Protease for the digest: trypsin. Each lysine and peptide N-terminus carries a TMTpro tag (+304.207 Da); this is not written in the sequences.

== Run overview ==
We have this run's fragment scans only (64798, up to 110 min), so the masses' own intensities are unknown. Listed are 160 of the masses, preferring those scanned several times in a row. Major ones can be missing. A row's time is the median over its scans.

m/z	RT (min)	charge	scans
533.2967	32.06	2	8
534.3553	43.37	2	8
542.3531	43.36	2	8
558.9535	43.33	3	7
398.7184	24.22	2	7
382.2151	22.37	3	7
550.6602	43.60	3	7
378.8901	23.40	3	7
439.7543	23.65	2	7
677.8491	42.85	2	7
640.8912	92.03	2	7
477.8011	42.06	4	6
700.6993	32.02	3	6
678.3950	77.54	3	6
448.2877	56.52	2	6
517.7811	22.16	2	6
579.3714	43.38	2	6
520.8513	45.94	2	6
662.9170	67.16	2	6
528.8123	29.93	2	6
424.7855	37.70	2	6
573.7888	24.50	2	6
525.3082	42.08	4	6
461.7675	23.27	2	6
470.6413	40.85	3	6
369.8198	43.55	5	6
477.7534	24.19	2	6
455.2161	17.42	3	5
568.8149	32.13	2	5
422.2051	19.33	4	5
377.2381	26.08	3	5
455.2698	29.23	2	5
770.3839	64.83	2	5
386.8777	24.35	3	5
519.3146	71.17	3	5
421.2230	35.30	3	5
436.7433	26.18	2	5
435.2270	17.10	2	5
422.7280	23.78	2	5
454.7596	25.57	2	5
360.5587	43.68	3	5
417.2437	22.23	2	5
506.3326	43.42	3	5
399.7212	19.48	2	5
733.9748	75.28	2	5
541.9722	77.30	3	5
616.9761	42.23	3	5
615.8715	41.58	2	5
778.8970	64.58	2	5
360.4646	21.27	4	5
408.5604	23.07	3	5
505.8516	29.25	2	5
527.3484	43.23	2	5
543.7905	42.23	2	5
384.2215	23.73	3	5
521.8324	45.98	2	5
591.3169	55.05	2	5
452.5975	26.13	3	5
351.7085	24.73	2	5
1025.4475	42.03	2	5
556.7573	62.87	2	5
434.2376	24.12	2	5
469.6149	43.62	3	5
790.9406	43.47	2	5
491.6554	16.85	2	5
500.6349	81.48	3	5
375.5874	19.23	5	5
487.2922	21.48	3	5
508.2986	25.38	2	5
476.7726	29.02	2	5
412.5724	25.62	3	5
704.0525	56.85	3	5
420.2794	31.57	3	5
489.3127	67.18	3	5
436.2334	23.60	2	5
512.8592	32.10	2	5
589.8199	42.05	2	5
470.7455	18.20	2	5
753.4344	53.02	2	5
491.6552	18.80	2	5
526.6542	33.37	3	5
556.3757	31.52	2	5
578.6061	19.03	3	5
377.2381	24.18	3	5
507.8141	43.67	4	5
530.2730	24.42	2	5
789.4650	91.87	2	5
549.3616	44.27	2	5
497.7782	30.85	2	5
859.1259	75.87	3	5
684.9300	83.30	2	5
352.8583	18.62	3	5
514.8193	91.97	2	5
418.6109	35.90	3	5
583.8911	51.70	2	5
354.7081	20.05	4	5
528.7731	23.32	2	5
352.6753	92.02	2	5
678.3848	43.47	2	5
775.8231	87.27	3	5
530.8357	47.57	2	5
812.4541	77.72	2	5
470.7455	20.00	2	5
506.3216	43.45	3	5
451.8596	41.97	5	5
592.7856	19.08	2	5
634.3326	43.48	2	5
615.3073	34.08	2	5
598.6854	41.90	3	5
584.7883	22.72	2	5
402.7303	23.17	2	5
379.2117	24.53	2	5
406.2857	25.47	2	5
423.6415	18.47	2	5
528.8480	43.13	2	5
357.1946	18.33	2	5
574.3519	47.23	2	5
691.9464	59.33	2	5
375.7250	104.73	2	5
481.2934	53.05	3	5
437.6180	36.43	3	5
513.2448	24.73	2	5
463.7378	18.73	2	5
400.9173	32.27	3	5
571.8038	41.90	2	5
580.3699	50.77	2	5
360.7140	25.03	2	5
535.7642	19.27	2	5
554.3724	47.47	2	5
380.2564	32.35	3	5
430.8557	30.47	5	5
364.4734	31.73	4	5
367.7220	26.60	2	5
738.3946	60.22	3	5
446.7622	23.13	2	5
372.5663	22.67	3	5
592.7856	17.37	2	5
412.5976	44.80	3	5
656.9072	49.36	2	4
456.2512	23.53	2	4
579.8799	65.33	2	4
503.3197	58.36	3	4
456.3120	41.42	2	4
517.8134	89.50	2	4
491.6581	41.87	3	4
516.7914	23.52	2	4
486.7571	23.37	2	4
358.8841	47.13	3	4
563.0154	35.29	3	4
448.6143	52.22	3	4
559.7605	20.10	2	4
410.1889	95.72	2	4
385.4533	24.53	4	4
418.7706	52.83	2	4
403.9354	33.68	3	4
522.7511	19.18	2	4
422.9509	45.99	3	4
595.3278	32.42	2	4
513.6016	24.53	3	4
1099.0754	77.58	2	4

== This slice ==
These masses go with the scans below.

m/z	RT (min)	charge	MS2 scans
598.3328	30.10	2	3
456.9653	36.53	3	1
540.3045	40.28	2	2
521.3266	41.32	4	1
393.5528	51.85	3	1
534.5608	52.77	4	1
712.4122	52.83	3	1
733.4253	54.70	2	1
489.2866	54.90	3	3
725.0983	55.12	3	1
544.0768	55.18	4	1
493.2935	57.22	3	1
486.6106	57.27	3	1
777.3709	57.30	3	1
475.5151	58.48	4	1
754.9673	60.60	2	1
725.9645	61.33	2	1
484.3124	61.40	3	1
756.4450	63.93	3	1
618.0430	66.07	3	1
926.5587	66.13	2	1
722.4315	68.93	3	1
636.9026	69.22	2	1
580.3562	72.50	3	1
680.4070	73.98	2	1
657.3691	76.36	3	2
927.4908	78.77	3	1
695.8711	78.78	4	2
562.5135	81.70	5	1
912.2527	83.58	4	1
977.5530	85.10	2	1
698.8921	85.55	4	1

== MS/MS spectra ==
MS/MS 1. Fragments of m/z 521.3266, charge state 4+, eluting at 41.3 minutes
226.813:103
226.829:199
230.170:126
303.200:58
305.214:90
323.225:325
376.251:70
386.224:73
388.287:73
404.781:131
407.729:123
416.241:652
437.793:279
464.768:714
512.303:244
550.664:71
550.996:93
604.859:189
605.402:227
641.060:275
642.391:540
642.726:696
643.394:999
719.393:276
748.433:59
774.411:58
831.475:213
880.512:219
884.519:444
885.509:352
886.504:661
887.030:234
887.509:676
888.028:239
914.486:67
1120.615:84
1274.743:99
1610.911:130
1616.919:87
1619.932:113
Sequence: AKPSSEIRPGK (confidence 0.90)
Interpreted peaks: 437.793 -> y5^2 | 605.402 -> y3 | 604.859 -> b6^2 | 404.781 -> b2^2 | 1274.743 -> y9 | 305.214 -> whole tag | 376.251 -> b1 | 303.200 -> y3^2

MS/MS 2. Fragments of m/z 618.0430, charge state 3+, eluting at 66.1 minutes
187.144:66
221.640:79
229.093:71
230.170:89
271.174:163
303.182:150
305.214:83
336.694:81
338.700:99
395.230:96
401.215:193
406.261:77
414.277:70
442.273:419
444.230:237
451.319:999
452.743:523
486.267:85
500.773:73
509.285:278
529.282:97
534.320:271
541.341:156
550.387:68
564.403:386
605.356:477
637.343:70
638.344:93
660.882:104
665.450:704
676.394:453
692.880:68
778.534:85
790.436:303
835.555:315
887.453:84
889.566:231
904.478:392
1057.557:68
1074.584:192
Sequence: TQAANNLGITIK (confidence 0.99)
Interpreted peaks: 451.319 -> y1 | 665.450 -> y3 | 605.356 -> b3 | 676.394 -> b4 | 904.478 -> b6 | 564.403 -> y2 | 835.555 -> y5 | 790.436 -> b5 | 534.320 -> b2 | 1074.584 -> b8 | 778.534 -> y4 | 887.453 -> b6-NH3 | 305.214 -> whole tag | 406.261 -> b1 | 229.093 -> int. NN | 1057.557 -> b8-NH3

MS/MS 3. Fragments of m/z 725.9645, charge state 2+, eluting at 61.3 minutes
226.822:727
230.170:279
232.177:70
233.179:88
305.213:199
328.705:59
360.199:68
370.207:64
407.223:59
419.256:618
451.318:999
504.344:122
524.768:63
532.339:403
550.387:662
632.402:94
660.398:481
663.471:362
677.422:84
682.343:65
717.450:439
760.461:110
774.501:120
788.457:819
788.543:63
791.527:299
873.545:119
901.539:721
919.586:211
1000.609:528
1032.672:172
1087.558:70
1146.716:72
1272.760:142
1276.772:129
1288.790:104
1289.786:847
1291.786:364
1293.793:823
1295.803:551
Sequence: NLQQIVK (confidence 0.99)
Interpreted peaks: 451.318 -> y1 | 788.457 -> b4 | 901.539 -> b5 | 550.387 -> y2 | 419.256 -> b1 | 1000.609 -> b6 | 660.398 -> b3 | 717.450 -> precursor-NH3^2 | 532.339 -> b2 | 663.471 -> y3 | 791.527 -> y4 | 919.586 -> y5 | 305.213 -> whole tag | 1032.672 -> y6 | 504.344 -> a2 | 774.501 -> y4-NH3 | 873.545 -> a5 | 760.461 -> a4 | 632.402 -> a3 | 370.207 -> int. LQQ

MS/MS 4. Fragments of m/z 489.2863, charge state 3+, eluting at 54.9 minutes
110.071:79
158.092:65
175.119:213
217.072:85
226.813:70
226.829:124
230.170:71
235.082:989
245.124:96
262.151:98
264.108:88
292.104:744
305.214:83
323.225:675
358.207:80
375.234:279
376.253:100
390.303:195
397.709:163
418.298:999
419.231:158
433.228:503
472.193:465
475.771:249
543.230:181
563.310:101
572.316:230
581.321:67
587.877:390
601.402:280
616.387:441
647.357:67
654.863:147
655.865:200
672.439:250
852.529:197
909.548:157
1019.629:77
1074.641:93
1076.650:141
Sequence: HN[Ammonia-loss]GPTALILSR (confidence 0.70)
Interpreted peaks: 433.228 -> b6^2 | 601.402 -> y5 | 375.234 -> y3 | 672.439 -> y6 | 175.119 -> y1 | 852.529 -> y8-H2O | 397.709 -> b5^2 | 909.548 -> y9-H2O | 262.151 -> y2 | 245.124 -> y2-NH3 | 305.214 -> whole tag | 358.207 -> y3-NH3 | 110.071 -> immonium H | 158.092 -> y1-NH3

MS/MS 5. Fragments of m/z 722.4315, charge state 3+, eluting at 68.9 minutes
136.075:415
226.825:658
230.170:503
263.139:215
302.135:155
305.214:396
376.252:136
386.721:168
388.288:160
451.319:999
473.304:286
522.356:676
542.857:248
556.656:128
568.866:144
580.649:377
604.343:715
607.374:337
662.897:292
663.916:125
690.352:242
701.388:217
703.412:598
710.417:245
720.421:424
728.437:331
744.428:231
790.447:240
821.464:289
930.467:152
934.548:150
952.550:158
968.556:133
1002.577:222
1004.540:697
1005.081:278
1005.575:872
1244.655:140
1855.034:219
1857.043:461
Sequence: AKLYELEMQK (confidence 0.99)
Interpreted peaks: 451.319 -> y1 | 136.075 -> immonium Y | 305.214 -> whole tag | 607.374 -> b5^2 | 728.437 -> b7^2 | 542.857 -> b4^2 | 710.417 -> y3 | 952.550 -> y5 | 1244.655 -> y7 | 376.252 -> b1 | 663.916 -> b6^2

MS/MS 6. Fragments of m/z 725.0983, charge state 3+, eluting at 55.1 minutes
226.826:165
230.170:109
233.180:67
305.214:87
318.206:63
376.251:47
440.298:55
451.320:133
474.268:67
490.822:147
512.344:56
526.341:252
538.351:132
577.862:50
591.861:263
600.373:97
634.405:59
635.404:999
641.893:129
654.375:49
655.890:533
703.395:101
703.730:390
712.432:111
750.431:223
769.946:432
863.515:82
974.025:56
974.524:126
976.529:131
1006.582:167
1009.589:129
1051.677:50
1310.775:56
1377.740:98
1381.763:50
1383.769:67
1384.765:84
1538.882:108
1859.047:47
Sequence: AKATAMQIDPSK (confidence 0.99)
Interpreted peaks: 635.404 -> y3 | 655.890 -> b7^2 | 769.946 -> b9^2 | 591.861 -> b6^2 | 526.341 -> b5^2 | 750.431 -> y4 | 490.822 -> b4^2 | 451.320 -> y1 | 538.351 -> y2 | 712.432 -> b8^2 | 1538.882 -> b9 | 305.214 -> whole tag | 863.515 -> y5 | 318.206 -> y3^2 | 1310.775 -> b7 | 440.298 -> b3^2 | 1051.677 -> b5 | 376.251 -> b1

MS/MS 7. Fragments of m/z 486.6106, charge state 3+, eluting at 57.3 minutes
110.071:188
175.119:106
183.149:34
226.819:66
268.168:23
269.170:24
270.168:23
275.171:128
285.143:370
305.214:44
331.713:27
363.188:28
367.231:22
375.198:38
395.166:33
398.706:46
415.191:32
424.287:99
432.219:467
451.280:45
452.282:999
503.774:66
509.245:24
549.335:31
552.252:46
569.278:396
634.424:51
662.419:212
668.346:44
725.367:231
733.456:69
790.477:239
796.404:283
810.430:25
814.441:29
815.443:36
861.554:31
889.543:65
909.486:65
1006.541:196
Sequence: FPLAGVHGAER (confidence 0.99)
Interpreted peaks: 452.282 -> b1 | 432.219 -> y4 | 569.278 -> y5 | 285.143 -> y5^2 | 796.404 -> y8 | 790.477 -> b5 | 725.367 -> y7 | 662.419 -> b3 | 1006.541 -> y10 | 110.071 -> immonium H | 175.119 -> y1 | 424.287 -> a1 | 733.456 -> b4 | 503.774 -> y10^2 | 889.543 -> b6 | 909.486 -> y9 | 634.424 -> a3 | 398.706 -> y8^2 | 552.252 -> y5-NH3 | 305.214 -> whole tag | 668.346 -> y6 | 375.198 -> y3 | 395.166 -> int. HGAE | 415.191 -> y4-NH3 | 861.554 -> a6 | 549.335 -> b2 | 363.188 -> y7^2

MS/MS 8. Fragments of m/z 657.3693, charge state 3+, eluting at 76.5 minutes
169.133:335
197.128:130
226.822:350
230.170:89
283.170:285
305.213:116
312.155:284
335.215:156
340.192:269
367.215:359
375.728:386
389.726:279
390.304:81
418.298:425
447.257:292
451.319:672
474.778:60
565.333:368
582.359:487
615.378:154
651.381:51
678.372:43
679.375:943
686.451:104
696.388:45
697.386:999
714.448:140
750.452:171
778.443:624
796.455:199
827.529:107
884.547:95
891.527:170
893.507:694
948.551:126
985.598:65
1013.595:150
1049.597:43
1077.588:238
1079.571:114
Sequence: IM[Oxidation]NVLGEPVDMK (confidence 0.99)
Interpreted peaks: 697.386 -> y3 | 679.375 -> b3 | 893.507 -> y5 | 451.319 -> y1 | 778.443 -> b4 | 582.359 -> y2 | 418.298 -> b1 | 565.333 -> b2 | 169.133 -> int. PV-CO | 447.257 -> y5^2 | 283.170 -> y2-NH3^2 | 312.155 -> int. PVD | 389.726 -> y4-H2O^2 | 340.192 -> y3-H2O^2 | 1077.588 -> b7 | 796.455 -> y4 | 750.452 -> a4 | 891.527 -> b5 | 615.378 -> b3-CH4SO | 1013.595 -> b7-CH4SO | 714.448 -> b4-CH4SO | 197.128 -> int. PV | 948.551 -> b6 | 305.213 -> whole tag | 1079.571 -> y7 | 827.529 -> b5-CH4SO | 884.547 -> b6-CH4SO | 390.304 -> a1 | 651.381 -> a3 | 1049.597 -> a7

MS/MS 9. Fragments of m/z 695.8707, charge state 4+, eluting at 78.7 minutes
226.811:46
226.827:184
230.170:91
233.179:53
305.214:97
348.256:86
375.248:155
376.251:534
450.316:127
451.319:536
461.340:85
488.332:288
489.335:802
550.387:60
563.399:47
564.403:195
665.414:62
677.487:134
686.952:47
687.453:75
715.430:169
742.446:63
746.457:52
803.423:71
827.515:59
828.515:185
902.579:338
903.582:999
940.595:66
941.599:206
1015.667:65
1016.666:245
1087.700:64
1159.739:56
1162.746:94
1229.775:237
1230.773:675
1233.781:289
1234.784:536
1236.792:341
Sequence: YFTSLTNLPASTAGGNSEDVK (confidence 0.60)
Interpreted peaks: 451.319 -> y1 | 305.214 -> whole tag | 803.423 -> b4 | 665.414 -> y3 | 550.387 -> y2
Another precursor seems to contribute: ALPELLK [z=2] - 489.335 -> b2 | 564.403 -> y2 | 677.487 -> y3 | 715.430 -> b4 | 828.515 -> b5 | 903.582 -> y5 | 941.599 -> b6 | 1016.666 -> y6

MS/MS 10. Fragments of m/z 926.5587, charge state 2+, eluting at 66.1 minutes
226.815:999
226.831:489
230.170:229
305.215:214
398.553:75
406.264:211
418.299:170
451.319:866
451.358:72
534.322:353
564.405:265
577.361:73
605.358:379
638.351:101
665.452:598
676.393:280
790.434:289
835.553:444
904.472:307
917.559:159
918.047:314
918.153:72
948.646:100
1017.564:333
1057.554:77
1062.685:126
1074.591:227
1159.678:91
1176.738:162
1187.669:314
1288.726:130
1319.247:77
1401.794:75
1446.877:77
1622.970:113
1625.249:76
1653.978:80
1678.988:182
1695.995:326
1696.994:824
Same neutral mass as scan 2, in a different charge state and at about the same time. Shared peaks include that scan's b4, b5, b6, b8, y1, y2, y3 and y5.
Sequence: TQAANNLGITIK (confidence 0.99)
Interpreted peaks: 451.319 -> y1 | 665.452 -> y3 | 835.553 -> y5 | 605.358 -> b3 | 534.322 -> b2 | 1017.564 -> b7 | 1187.669 -> b9 | 918.047 -> precursor-NH3^2 | 904.472 -> b6 | 790.434 -> b5 | 676.393 -> b4 | 564.405 -> y2 | 1074.591 -> b8 | 305.215 -> whole tag | 406.264 -> b1 | 1176.738 -> y8 | 917.559 -> precursor-H2O^2 | 1288.726 -> b10 | 1062.685 -> y7 | 948.646 -> y6 | 1159.678 -> y8-NH3 | 1057.554 -> b8-NH3 | 1446.877 -> y11 | 1401.794 -> b11 | 577.361 -> a3

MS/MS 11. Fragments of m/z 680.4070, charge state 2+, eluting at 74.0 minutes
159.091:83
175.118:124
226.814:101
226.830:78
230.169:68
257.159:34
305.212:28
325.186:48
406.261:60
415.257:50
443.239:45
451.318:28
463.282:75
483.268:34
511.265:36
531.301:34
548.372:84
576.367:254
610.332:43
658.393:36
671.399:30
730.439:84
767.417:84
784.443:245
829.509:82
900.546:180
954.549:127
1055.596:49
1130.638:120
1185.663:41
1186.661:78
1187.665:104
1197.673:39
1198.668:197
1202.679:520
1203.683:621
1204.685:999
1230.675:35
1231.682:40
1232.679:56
Sequence: TGLPGVAWVR (confidence 0.99)
Interpreted peaks: 576.367 -> b3 | 784.443 -> y7 | 900.546 -> b7 | 954.549 -> y9 | 175.118 -> y1 | 730.439 -> b5 | 548.372 -> a3 | 767.417 -> y7-NH3 | 159.091 -> immonium W | 829.509 -> b6 | 463.282 -> b2 | 406.261 -> b1 | 325.186 -> int. GLPG | 443.239 -> y3-NH3 | 610.332 -> int. PGVAWV | 511.265 -> int. PGVAW | 257.159 -> y2-NH3 | 531.301 -> y4 | 671.399 -> precursor-H2O^2 | 305.212 -> whole tag

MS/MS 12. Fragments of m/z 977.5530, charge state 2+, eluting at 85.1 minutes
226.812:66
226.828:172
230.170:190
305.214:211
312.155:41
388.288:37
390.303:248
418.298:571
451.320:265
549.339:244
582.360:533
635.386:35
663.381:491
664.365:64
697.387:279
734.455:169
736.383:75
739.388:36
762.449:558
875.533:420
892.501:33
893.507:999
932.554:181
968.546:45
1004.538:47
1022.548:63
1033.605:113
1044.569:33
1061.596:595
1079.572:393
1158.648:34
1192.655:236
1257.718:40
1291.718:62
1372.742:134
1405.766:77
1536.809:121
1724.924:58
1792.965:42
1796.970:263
Relative to scan 8, this peptide measures about 15.99 Da lighter. Shared peaks include scan 8's b1, y1, y2, y3, y5 and y7. Shifted by that mass: scan 8's b2 to 549.339, b3 to 663.381, b4 to 762.449, b5 to 875.533, b6 to 932.554.
Sequence: IMNVLGEPVDMK (confidence 0.99)
Interpreted peaks: 893.507 -> y5 | 1061.596 -> b7 | 418.298 -> b1 | 762.449 -> b4 | 582.360 -> y2 | 663.381 -> b3 | 875.533 -> b5 | 1079.572 -> y7 | 697.387 -> y3 | 451.320 -> y1 | 390.303 -> a1 | 549.339 -> b2 | 1192.655 -> y8 | 305.214 -> whole tag | 932.554 -> b6 | 734.455 -> a4 | 1372.742 -> b10 | 1536.809 -> y11 | 1033.605 -> a7 | 1405.766 -> y10 | 1022.548 -> y6 | 1291.718 -> y9 | 1004.538 -> y6-H2O | 968.546 -> precursor-H2O^2 | 312.155 -> int. PVD | 1257.718 -> b9 | 635.386 -> a3 | 1158.648 -> b8 | 1044.569 -> b7-NH3

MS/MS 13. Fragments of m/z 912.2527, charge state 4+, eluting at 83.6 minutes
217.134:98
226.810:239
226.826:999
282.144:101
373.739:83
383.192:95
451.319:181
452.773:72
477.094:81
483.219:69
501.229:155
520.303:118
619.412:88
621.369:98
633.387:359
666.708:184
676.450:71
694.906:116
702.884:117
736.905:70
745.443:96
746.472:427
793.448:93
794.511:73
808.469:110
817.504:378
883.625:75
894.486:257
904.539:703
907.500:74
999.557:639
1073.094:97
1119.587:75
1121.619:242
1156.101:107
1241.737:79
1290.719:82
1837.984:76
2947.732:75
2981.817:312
Sequence: NTLLASPTTNSPFPLGDVQFNEDKK (confidence 0.99)
Interpreted peaks: 904.539 -> b6 | 999.557 -> y12^2 | 746.472 -> b4 | 817.504 -> b5 | 633.387 -> b3 | 894.486 -> y10^2 | 1121.619 -> y14^2 | 666.708 -> y12^3 | 451.319 -> y1 | 501.229 -> int. PTTNS | 520.303 -> b2 | 694.906 -> y6^2 | 808.469 -> y8^2 | 621.369 -> y5^2 | 1073.094 -> y13^2 | 383.192 -> int. PLGD | 1241.737 -> y5 | 883.625 -> y2

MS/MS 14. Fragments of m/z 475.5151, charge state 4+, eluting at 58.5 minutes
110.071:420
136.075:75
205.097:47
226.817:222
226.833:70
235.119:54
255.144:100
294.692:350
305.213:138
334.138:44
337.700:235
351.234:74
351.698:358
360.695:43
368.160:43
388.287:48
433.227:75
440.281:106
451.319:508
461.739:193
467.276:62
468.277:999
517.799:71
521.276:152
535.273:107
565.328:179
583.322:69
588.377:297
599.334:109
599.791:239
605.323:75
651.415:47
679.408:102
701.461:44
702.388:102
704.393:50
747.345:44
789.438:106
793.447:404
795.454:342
Sequence: YPHYGFEIHK (confidence 0.99)
Interpreted peaks: 468.277 -> b1 | 451.319 -> y1 | 110.071 -> immonium H | 351.698 -> b3^2 | 294.692 -> y2^2 | 588.377 -> y2 | 599.791 -> b7^2 | 461.739 -> b5^2 | 565.328 -> b2 | 305.213 -> whole tag | 599.334 -> y7^2 | 535.273 -> b6^2 | 440.281 -> a1 | 702.388 -> b3 | 136.075 -> immonium Y | 433.227 -> b4^2 | 351.234 -> y3^2 | 517.799 -> y6^2 | 235.119 -> int. PH | 205.097 -> int. GF | 334.138 -> int. GFE | 701.461 -> y3 | 368.160 -> int. YGF

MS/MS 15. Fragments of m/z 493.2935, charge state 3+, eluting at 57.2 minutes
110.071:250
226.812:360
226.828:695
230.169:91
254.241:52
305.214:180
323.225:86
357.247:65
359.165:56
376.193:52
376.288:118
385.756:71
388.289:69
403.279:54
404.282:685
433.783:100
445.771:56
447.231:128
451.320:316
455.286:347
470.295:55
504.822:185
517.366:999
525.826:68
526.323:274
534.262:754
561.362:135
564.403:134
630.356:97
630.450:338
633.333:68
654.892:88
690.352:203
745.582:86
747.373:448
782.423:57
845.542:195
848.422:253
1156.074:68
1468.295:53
Sequence: VILTGGVSANSR (confidence 0.99)
Interpreted peaks: 517.366 -> b2 | 534.262 -> y5 | 404.282 -> b1 | 747.373 -> y8 | 630.450 -> b3 | 848.422 -> y9 | 690.352 -> y7 | 845.542 -> b6 | 305.214 -> whole tag | 447.231 -> y4 | 376.288 -> a1 | 633.333 -> y6 | 359.165 -> y3-NH3 | 376.193 -> y3

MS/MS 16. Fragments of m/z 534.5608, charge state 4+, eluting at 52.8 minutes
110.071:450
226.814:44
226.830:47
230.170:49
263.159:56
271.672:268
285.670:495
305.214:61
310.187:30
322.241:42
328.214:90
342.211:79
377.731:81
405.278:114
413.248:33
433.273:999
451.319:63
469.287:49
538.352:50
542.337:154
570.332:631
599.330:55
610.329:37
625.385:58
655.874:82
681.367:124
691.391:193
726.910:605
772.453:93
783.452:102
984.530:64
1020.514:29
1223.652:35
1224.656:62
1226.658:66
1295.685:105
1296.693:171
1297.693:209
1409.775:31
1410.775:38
Sequence: QHIAALGRPDFSSK (confidence 0.99)
Interpreted peaks: 433.273 -> b1 | 570.332 -> b2 | 726.910 -> y11^2 | 285.670 -> b2^2 | 110.071 -> immonium H | 691.391 -> y10^2 | 542.337 -> a2 | 405.278 -> a1 | 783.452 -> y12^2 | 772.453 -> y4 | 655.874 -> y9^2 | 377.731 -> b4^2 | 342.211 -> b3^2 | 984.530 -> y6 | 451.319 -> y1 | 305.214 -> whole tag | 625.385 -> y3 | 599.330 -> y8^2 | 538.352 -> y2 | 413.248 -> b5^2

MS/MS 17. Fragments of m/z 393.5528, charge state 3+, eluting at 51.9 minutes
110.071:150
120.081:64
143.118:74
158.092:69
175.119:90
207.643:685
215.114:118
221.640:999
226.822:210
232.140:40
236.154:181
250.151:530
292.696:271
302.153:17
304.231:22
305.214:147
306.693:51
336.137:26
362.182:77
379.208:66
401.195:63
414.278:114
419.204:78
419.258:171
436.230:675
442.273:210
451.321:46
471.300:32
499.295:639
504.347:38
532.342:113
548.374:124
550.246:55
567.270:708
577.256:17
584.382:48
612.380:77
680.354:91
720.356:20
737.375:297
Sequence: HGLMGFGR (confidence 0.99)
Interpreted peaks: 221.640 -> b1^2 | 567.270 -> y5 | 436.230 -> y4 | 499.295 -> b2 | 250.151 -> b2^2 | 737.375 -> y7 | 442.273 -> b1 | 110.071 -> immonium H | 305.214 -> whole tag | 215.114 -> y2-NH3 | 414.278 -> a1 | 680.354 -> y6 | 175.119 -> y1 | 419.204 -> y4-NH3 | 612.380 -> b3 | 362.182 -> y3-NH3 | 158.092 -> y1-NH3 | 379.208 -> y3 | 120.081 -> immonium F | 550.246 -> y5-NH3 | 306.693 -> b3^2 | 584.382 -> a3 | 232.140 -> y2 | 471.300 -> a2 | 336.137 -> int. MGF | 720.356 -> y7-NH3 | 302.153 -> int. GLM

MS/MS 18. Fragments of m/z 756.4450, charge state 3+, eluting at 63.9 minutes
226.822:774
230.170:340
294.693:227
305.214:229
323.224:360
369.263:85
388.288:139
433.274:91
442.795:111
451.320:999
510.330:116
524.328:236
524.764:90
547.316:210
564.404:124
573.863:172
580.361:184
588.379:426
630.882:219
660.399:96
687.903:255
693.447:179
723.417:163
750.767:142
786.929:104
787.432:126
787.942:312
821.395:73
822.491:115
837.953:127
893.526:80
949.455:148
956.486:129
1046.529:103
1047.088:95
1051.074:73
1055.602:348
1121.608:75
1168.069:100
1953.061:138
Sequence: KFYVNNAELEK (confidence 0.99)
Interpreted peaks: 451.320 -> y1 | 787.942 -> b8^2 | 687.903 -> b6^2 | 524.328 -> b3^2 | 305.214 -> whole tag | 630.882 -> b5^2 | 580.361 -> y2 | 693.447 -> y3 | 573.863 -> b4^2 | 723.417 -> b7^2 | 750.767 -> precursor-NH3^3 | 822.491 -> y4 | 442.795 -> b2^2 | 369.263 -> b1^2 | 893.526 -> y5 | 1121.608 -> y7

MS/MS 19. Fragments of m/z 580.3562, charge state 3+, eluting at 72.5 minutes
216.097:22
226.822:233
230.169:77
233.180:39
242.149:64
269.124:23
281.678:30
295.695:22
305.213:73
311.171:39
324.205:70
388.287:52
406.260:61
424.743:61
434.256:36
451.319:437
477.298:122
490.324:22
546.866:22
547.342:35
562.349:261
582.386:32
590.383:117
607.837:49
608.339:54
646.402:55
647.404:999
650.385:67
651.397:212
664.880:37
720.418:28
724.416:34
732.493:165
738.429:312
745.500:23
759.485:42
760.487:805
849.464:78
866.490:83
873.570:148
Sequence: TALGIIQSAEK (confidence 0.99)
Interpreted peaks: 647.404 -> b4 | 760.487 -> b5 | 451.319 -> y1 | 738.429 -> y4 | 562.349 -> y2-H2O | 651.397 -> y3 | 732.493 -> a5 | 873.570 -> b6 | 477.298 -> b2 | 590.383 -> b3 | 866.490 -> y5 | 849.464 -> y5-NH3 | 305.213 -> whole tag | 242.149 -> int. IQ | 406.260 -> b1 | 424.743 -> y5-H2O^2 | 281.678 -> y2-H2O^2 | 720.418 -> y4-H2O | 216.097 -> int. QS

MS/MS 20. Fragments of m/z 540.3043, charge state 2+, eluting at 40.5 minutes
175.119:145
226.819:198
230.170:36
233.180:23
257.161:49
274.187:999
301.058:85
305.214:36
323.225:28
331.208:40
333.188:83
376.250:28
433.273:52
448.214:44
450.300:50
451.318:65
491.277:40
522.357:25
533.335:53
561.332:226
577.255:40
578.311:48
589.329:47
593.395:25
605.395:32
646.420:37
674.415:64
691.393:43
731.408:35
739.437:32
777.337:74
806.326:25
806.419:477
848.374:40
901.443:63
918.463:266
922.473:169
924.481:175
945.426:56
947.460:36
Sequence: GESLDVR (confidence 0.65)
Interpreted peaks: 274.187 -> y2 | 806.419 -> b5 | 175.119 -> y1 | 257.161 -> y2-NH3 | 578.311 -> b3 | 589.329 -> y5 | 691.393 -> b4 | 491.277 -> b2 | 305.214 -> whole tag

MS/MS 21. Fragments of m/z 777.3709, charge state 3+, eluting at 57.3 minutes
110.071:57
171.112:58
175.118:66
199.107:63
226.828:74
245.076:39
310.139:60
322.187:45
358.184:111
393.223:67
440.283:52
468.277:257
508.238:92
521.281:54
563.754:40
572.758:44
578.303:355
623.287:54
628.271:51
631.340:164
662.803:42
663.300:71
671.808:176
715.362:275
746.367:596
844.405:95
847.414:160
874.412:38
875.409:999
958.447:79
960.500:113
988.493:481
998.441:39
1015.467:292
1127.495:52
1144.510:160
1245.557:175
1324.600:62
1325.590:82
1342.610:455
Sequence: YYDELPTEGNEHGQAFR (confidence 0.99)
Interpreted peaks: 875.409 -> b4 | 746.367 -> b3 | 988.493 -> b5 | 1342.610 -> y12 | 578.303 -> y5 | 1015.467 -> y9 | 715.362 -> y6 | 468.277 -> b1 | 671.808 -> y12^2 | 1245.557 -> y11 | 631.340 -> b2 | 1144.510 -> y10 | 847.414 -> a4 | 960.500 -> a5 | 358.184 -> y6^2 | 844.405 -> y7 | 508.238 -> y9^2 | 1325.590 -> y12-NH3 | 958.447 -> y8 | 663.300 -> y12-NH3^2 | 393.223 -> y3 | 175.118 -> y1 | 199.107 -> int. PT | 1324.600 -> y12-H2O | 171.112 -> int. PT-CO | 110.071 -> immonium H | 521.281 -> y4 | 623.287 -> y11^2 | 440.283 -> a1 | 322.187 -> y2 | 572.758 -> y10^2 | 662.803 -> y12-H2O^2 | 563.754 -> y10-H2O^2 | 245.076 -> int. DE | 998.441 -> y9-NH3

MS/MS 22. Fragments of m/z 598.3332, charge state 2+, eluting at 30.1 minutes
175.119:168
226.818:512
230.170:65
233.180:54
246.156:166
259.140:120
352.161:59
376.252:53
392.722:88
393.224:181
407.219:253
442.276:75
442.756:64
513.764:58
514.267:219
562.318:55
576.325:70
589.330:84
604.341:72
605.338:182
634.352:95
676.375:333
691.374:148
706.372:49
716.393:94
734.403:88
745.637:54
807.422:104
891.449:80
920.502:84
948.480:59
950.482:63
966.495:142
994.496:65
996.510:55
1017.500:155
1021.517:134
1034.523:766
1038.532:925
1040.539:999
Sequence: AESGGTITR (confidence 0.90)
Interpreted peaks: 175.119 -> y1 | 691.374 -> y7 | 259.140 -> y2-NH3 | 807.422 -> b6 | 589.330 -> precursor-H2O^2 | 920.502 -> b7 | 604.341 -> y6 | 376.252 -> b1 | 706.372 -> b5

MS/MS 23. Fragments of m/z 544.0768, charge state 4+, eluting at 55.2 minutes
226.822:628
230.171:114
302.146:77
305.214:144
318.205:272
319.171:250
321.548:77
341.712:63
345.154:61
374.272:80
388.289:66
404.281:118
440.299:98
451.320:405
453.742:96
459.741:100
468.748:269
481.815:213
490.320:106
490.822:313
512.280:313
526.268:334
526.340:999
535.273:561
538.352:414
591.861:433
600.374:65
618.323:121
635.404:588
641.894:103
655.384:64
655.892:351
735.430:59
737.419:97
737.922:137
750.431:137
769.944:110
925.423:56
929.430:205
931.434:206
The same neutral mass as scan 6, in a different charge state and at about the same time. The peaks in common include scan 6's b6^2, b7^2, b9^2, y1, y2, y3, y3^2 and y4.
Sequence: AKATAMQIDPSK (confidence 0.99)
Interpreted peaks: 526.340 -> b5^2 | 635.404 -> y3 | 591.861 -> b6^2 | 538.352 -> y2 | 451.320 -> y1 | 655.892 -> b7^2 | 490.822 -> b4^2 | 318.205 -> y3^2 | 481.815 -> b4-H2O^2 | 305.214 -> whole tag | 750.431 -> y4 | 769.944 -> b9^2 | 440.299 -> b3^2

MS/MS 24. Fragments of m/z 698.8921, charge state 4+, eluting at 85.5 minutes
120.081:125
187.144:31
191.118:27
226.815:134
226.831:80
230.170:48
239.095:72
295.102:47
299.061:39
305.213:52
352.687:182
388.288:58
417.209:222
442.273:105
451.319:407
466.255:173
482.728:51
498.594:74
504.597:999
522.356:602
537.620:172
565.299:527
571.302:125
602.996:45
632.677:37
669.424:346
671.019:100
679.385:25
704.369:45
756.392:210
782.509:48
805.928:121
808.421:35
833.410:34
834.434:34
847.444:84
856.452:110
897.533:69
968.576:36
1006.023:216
Sequence: HFDEMKDVTIADLFAK (confidence 0.99)
Interpreted peaks: 504.597 -> b7^3 | 522.356 -> y2 | 451.319 -> y1 | 669.424 -> y3 | 417.209 -> b4^2 | 1006.023 -> b12^2 | 756.392 -> b7^2 | 352.687 -> b3^2 | 466.255 -> b6^3 | 537.620 -> b8^3 | 571.302 -> b9^3 | 120.081 -> immonium F | 805.928 -> b8^2 | 856.452 -> b9^2 | 442.273 -> b1 | 671.019 -> b12^3 | 847.444 -> b9-H2O^2 | 897.533 -> y5 | 305.213 -> whole tag | 482.728 -> b5^2 | 782.509 -> y4 | 704.369 -> b3 | 632.677 -> b11^3 | 968.576 -> y6 | 808.421 -> int. DEMK | 833.410 -> b4

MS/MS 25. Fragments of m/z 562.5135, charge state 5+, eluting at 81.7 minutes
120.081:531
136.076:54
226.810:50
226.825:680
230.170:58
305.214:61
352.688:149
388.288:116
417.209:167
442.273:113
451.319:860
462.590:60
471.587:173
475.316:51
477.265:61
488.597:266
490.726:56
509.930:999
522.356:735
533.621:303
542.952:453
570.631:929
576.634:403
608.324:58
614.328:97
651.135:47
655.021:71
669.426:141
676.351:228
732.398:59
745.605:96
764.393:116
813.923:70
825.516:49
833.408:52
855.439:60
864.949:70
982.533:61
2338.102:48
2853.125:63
Relative to scan 24, the neutral mass is about 15.99 Da heavier. Recurring here: scan 24's b1, b3^2, b4, b4^2, y1, y2 and y3. Shifted by that mass, divided by the ion's charge: scan 24's b5^2 to 490.726, b6^3 to 471.587, b7^2 to 764.393, b7^3 to 509.930, b8^2 to 813.923.
Sequence: HFDEM[Oxidation]KDVTIADLFAK (confidence 0.99)
Interpreted peaks: 509.930 -> b7^3 | 451.319 -> y1 | 522.356 -> y2 | 120.081 -> immonium F | 542.952 -> b8^3 | 576.634 -> b9^3 | 676.351 -> b12^3 | 471.587 -> b6^3 | 417.209 -> b4^2 | 352.688 -> b3^2 | 669.426 -> y3 | 764.393 -> b7^2 | 442.273 -> b1 | 614.328 -> b10^3 | 813.923 -> b8^2 | 305.214 -> whole tag | 855.439 -> b9-H2O^2 | 490.726 -> b5^2 | 833.408 -> b4

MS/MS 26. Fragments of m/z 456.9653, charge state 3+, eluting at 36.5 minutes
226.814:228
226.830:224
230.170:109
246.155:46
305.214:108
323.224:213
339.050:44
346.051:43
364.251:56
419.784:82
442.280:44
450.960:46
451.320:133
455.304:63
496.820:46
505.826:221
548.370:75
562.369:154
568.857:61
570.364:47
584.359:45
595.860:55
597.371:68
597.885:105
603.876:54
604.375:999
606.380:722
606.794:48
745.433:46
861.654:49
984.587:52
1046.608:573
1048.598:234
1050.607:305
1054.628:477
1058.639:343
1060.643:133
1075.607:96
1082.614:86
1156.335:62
Sequence: TKATIAR (confidence 0.65)
Interpreted peaks: 505.826 -> b4^2 | 562.369 -> b5^2 | 305.214 -> whole tag | 597.885 -> b6^2 | 419.784 -> b2^2 | 455.304 -> b3^2 | 246.155 -> y2 | 496.820 -> b4-H2O^2 | 450.960 -> precursor-H2O^3 | 442.280 -> y4-H2O

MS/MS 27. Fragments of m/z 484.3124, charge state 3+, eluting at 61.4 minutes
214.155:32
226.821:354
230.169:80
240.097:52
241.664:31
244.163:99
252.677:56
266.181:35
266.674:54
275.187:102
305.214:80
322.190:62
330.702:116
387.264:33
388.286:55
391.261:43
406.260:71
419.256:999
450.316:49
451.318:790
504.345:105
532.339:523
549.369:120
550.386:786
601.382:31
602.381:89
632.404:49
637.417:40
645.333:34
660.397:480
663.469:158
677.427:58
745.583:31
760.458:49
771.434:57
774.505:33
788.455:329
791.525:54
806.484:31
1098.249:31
The same neutral mass as scan 3, at another charge and at about the same time. Shared peaks include scan 3's b1, b2, b3, b4, y1, y2, y3 and y4.
Sequence: NLQQIVK (confidence 0.99)
Interpreted peaks: 419.256 -> b1 | 451.318 -> y1 | 550.386 -> y2 | 532.339 -> b2 | 660.397 -> b3 | 788.455 -> b4 | 663.469 -> y3 | 504.345 -> a2 | 305.214 -> whole tag | 771.434 -> b4-NH3 | 791.525 -> y4 | 760.458 -> a4 | 632.404 -> a3 | 391.261 -> a1 | 774.505 -> y4-NH3

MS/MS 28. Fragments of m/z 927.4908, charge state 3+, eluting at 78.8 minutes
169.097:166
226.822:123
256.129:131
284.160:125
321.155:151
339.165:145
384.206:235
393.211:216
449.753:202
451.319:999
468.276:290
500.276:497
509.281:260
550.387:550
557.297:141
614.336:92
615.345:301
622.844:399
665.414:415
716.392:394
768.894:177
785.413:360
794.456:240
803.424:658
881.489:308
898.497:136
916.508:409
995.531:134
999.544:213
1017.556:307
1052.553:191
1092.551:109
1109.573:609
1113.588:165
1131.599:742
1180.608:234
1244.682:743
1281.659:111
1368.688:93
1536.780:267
Sequence: YFTSLTNLPASTAGGNSEDVK (confidence 0.99)
Interpreted peaks: 451.319 -> y1 | 1244.682 -> b8 | 1131.599 -> b7 | 803.424 -> b4 | 1109.573 -> y8 | 550.387 -> y2 | 665.414 -> y3 | 916.508 -> b5 | 716.392 -> b3 | 785.413 -> b4-H2O | 881.489 -> y5 | 1017.556 -> b6 | 615.345 -> b2 | 468.276 -> b1 | 1536.780 -> y13 | 794.456 -> y4 | 1180.608 -> y9 | 999.544 -> b6-H2O | 1052.553 -> y7 | 768.894 -> y13^2 | 169.097 -> int. PA | 1113.588 -> b7-H2O | 898.497 -> b5-H2O | 995.531 -> y6 | 256.129 -> int. PAS | 1281.659 -> y10 | 1092.551 -> y8-NH3 | 1368.688 -> y11

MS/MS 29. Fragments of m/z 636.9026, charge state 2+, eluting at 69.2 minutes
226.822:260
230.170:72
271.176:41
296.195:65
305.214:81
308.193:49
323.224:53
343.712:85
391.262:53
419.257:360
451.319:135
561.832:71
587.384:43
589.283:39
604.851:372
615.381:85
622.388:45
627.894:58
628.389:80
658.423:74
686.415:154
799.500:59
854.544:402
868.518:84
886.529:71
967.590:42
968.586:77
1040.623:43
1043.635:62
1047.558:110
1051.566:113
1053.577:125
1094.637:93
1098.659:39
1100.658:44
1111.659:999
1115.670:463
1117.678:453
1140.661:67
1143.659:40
Sequence: NPVALSVLR (confidence 0.99)
Interpreted peaks: 854.544 -> y8 | 419.257 -> b1 | 686.415 -> b4 | 615.381 -> b3 | 868.518 -> b6-H2O | 305.214 -> whole tag | 628.389 -> precursor-NH3^2 | 658.423 -> y6 | 886.529 -> b6 | 799.500 -> b5 | 627.894 -> precursor-H2O^2 | 391.262 -> a1 | 587.384 -> y5 | 967.590 -> b7-H2O | 271.176 -> y2-NH3

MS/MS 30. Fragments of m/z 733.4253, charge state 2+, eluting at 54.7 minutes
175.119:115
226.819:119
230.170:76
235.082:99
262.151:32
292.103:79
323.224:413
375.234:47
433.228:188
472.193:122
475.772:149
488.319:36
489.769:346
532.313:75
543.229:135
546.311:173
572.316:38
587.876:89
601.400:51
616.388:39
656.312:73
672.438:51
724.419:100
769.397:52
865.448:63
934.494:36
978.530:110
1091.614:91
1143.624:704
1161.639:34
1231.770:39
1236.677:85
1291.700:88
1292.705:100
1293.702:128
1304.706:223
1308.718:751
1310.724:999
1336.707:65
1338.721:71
Sequence: HN[Ammonia-loss]GPTALILSR (confidence 0.70)
Interpreted peaks: 489.769 -> b7^2 | 433.228 -> b6^2 | 546.311 -> b8^2 | 175.119 -> y1 | 978.530 -> b7 | 724.419 -> precursor-H2O^2 | 1091.614 -> b8 | 865.448 -> b6 | 672.438 -> y6 | 601.400 -> y5 | 375.234 -> y3 | 488.319 -> y4 | 262.151 -> y2

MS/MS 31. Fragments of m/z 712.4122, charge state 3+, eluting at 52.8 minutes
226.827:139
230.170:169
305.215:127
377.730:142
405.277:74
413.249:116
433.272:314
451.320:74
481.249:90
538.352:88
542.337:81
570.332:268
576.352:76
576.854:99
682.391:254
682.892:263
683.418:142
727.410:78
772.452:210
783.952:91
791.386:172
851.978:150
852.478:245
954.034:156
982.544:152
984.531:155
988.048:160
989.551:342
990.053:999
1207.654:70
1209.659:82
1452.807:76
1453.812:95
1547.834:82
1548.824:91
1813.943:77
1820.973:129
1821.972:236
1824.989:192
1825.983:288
Same neutral mass as scan 16, at another charge and at about the same time. Shared peaks include that scan's b1, b2, b4^2, b5^2, y1, y2, y4 and y6.
Sequence: QHIAALGRPDFSSK (confidence 0.99)
Interpreted peaks: 433.272 -> b1 | 570.332 -> b2 | 682.892 -> b10^2+i | 682.391 -> b10^2 | 852.478 -> y13^2+i | 772.452 -> y4 | 984.531 -> y6 | 851.978 -> y13^2 | 377.730 -> b4^2 | 683.418 -> b3 | 305.215 -> whole tag | 413.249 -> b5^2 | 576.854 -> b8^2+i | 1453.812 -> y11+i | 538.352 -> y2 | 542.337 -> a2 | 576.352 -> b8^2 | 1452.807 -> y11 | 405.277 -> a1 | 451.320 -> y1

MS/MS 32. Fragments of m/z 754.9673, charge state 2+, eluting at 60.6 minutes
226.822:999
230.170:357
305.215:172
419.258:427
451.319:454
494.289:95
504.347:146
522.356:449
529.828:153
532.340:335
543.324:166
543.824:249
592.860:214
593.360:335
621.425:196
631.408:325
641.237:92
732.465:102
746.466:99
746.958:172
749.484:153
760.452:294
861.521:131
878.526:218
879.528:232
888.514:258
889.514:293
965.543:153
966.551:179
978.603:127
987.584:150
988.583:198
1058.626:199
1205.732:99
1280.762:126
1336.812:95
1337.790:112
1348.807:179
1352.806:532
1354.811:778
Sequence: NLVQ[Deamidated]QVAK (confidence 0.99)
Interpreted peaks: 451.319 -> y1 | 522.356 -> y2 | 419.258 -> b1 | 532.340 -> b2 | 631.408 -> b3 | 760.452 -> b4 | 889.514 -> b5+i | 888.514 -> b5 | 879.528 -> y5+i | 878.526 -> y5 | 1058.626 -> b7 | 621.425 -> y3 | 305.215 -> whole tag | 749.484 -> y4 | 987.584 -> b6 | 504.347 -> a2 | 732.465 -> y4-NH3

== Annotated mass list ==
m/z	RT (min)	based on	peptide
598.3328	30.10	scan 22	AESGGTITR
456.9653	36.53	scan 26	TKATIAR (uncertain)
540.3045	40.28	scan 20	GESLDVR (uncertain)
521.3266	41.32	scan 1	AKPSSEIRPGK
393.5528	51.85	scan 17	HGLMGFGR
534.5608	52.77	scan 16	QHIAALGRPDFSSK
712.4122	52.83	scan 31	QHIAALGRPDFSSK
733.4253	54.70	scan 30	HN[Ammonia-loss]GPTALILSR (uncertain)
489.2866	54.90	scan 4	HN[Ammonia-loss]GPTALILSR (uncertain)
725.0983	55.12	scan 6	AKATAMQIDPSK
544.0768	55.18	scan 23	AKATAMQIDPSK
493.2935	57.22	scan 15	VILTGGVSANSR
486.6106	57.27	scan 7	FPLAGVHGAER
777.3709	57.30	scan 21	YYDELPTEGNEHGQAFR
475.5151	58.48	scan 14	YPHYGFEIHK
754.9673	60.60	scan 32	NLVQ[Deamidated]QVAK
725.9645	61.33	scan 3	NLQQIVK
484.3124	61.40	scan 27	NLQQIVK
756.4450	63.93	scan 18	KFYVNNAELEK
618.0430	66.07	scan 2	TQAANNLGITIK
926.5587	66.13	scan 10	TQAANNLGITIK
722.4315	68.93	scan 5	AKLYELEMQK
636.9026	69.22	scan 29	NPVALSVLR
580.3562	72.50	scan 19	TALGIIQSAEK
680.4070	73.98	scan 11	TGLPGVAWVR
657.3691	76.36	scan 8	IM[Oxidation]NVLGEPVDMK
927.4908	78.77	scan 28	YFTSLTNLPASTAGGNSEDVK
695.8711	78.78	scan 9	YFTSLTNLPASTAGGNSEDVK (uncertain)
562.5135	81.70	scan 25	HFDEM[Oxidation]KDVTIADLFAK
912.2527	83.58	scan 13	NTLLASPTTNSPFPLGDVQFNEDKK
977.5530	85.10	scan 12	IMNVLGEPVDMK
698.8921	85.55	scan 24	HFDEMKDVTIADLFAK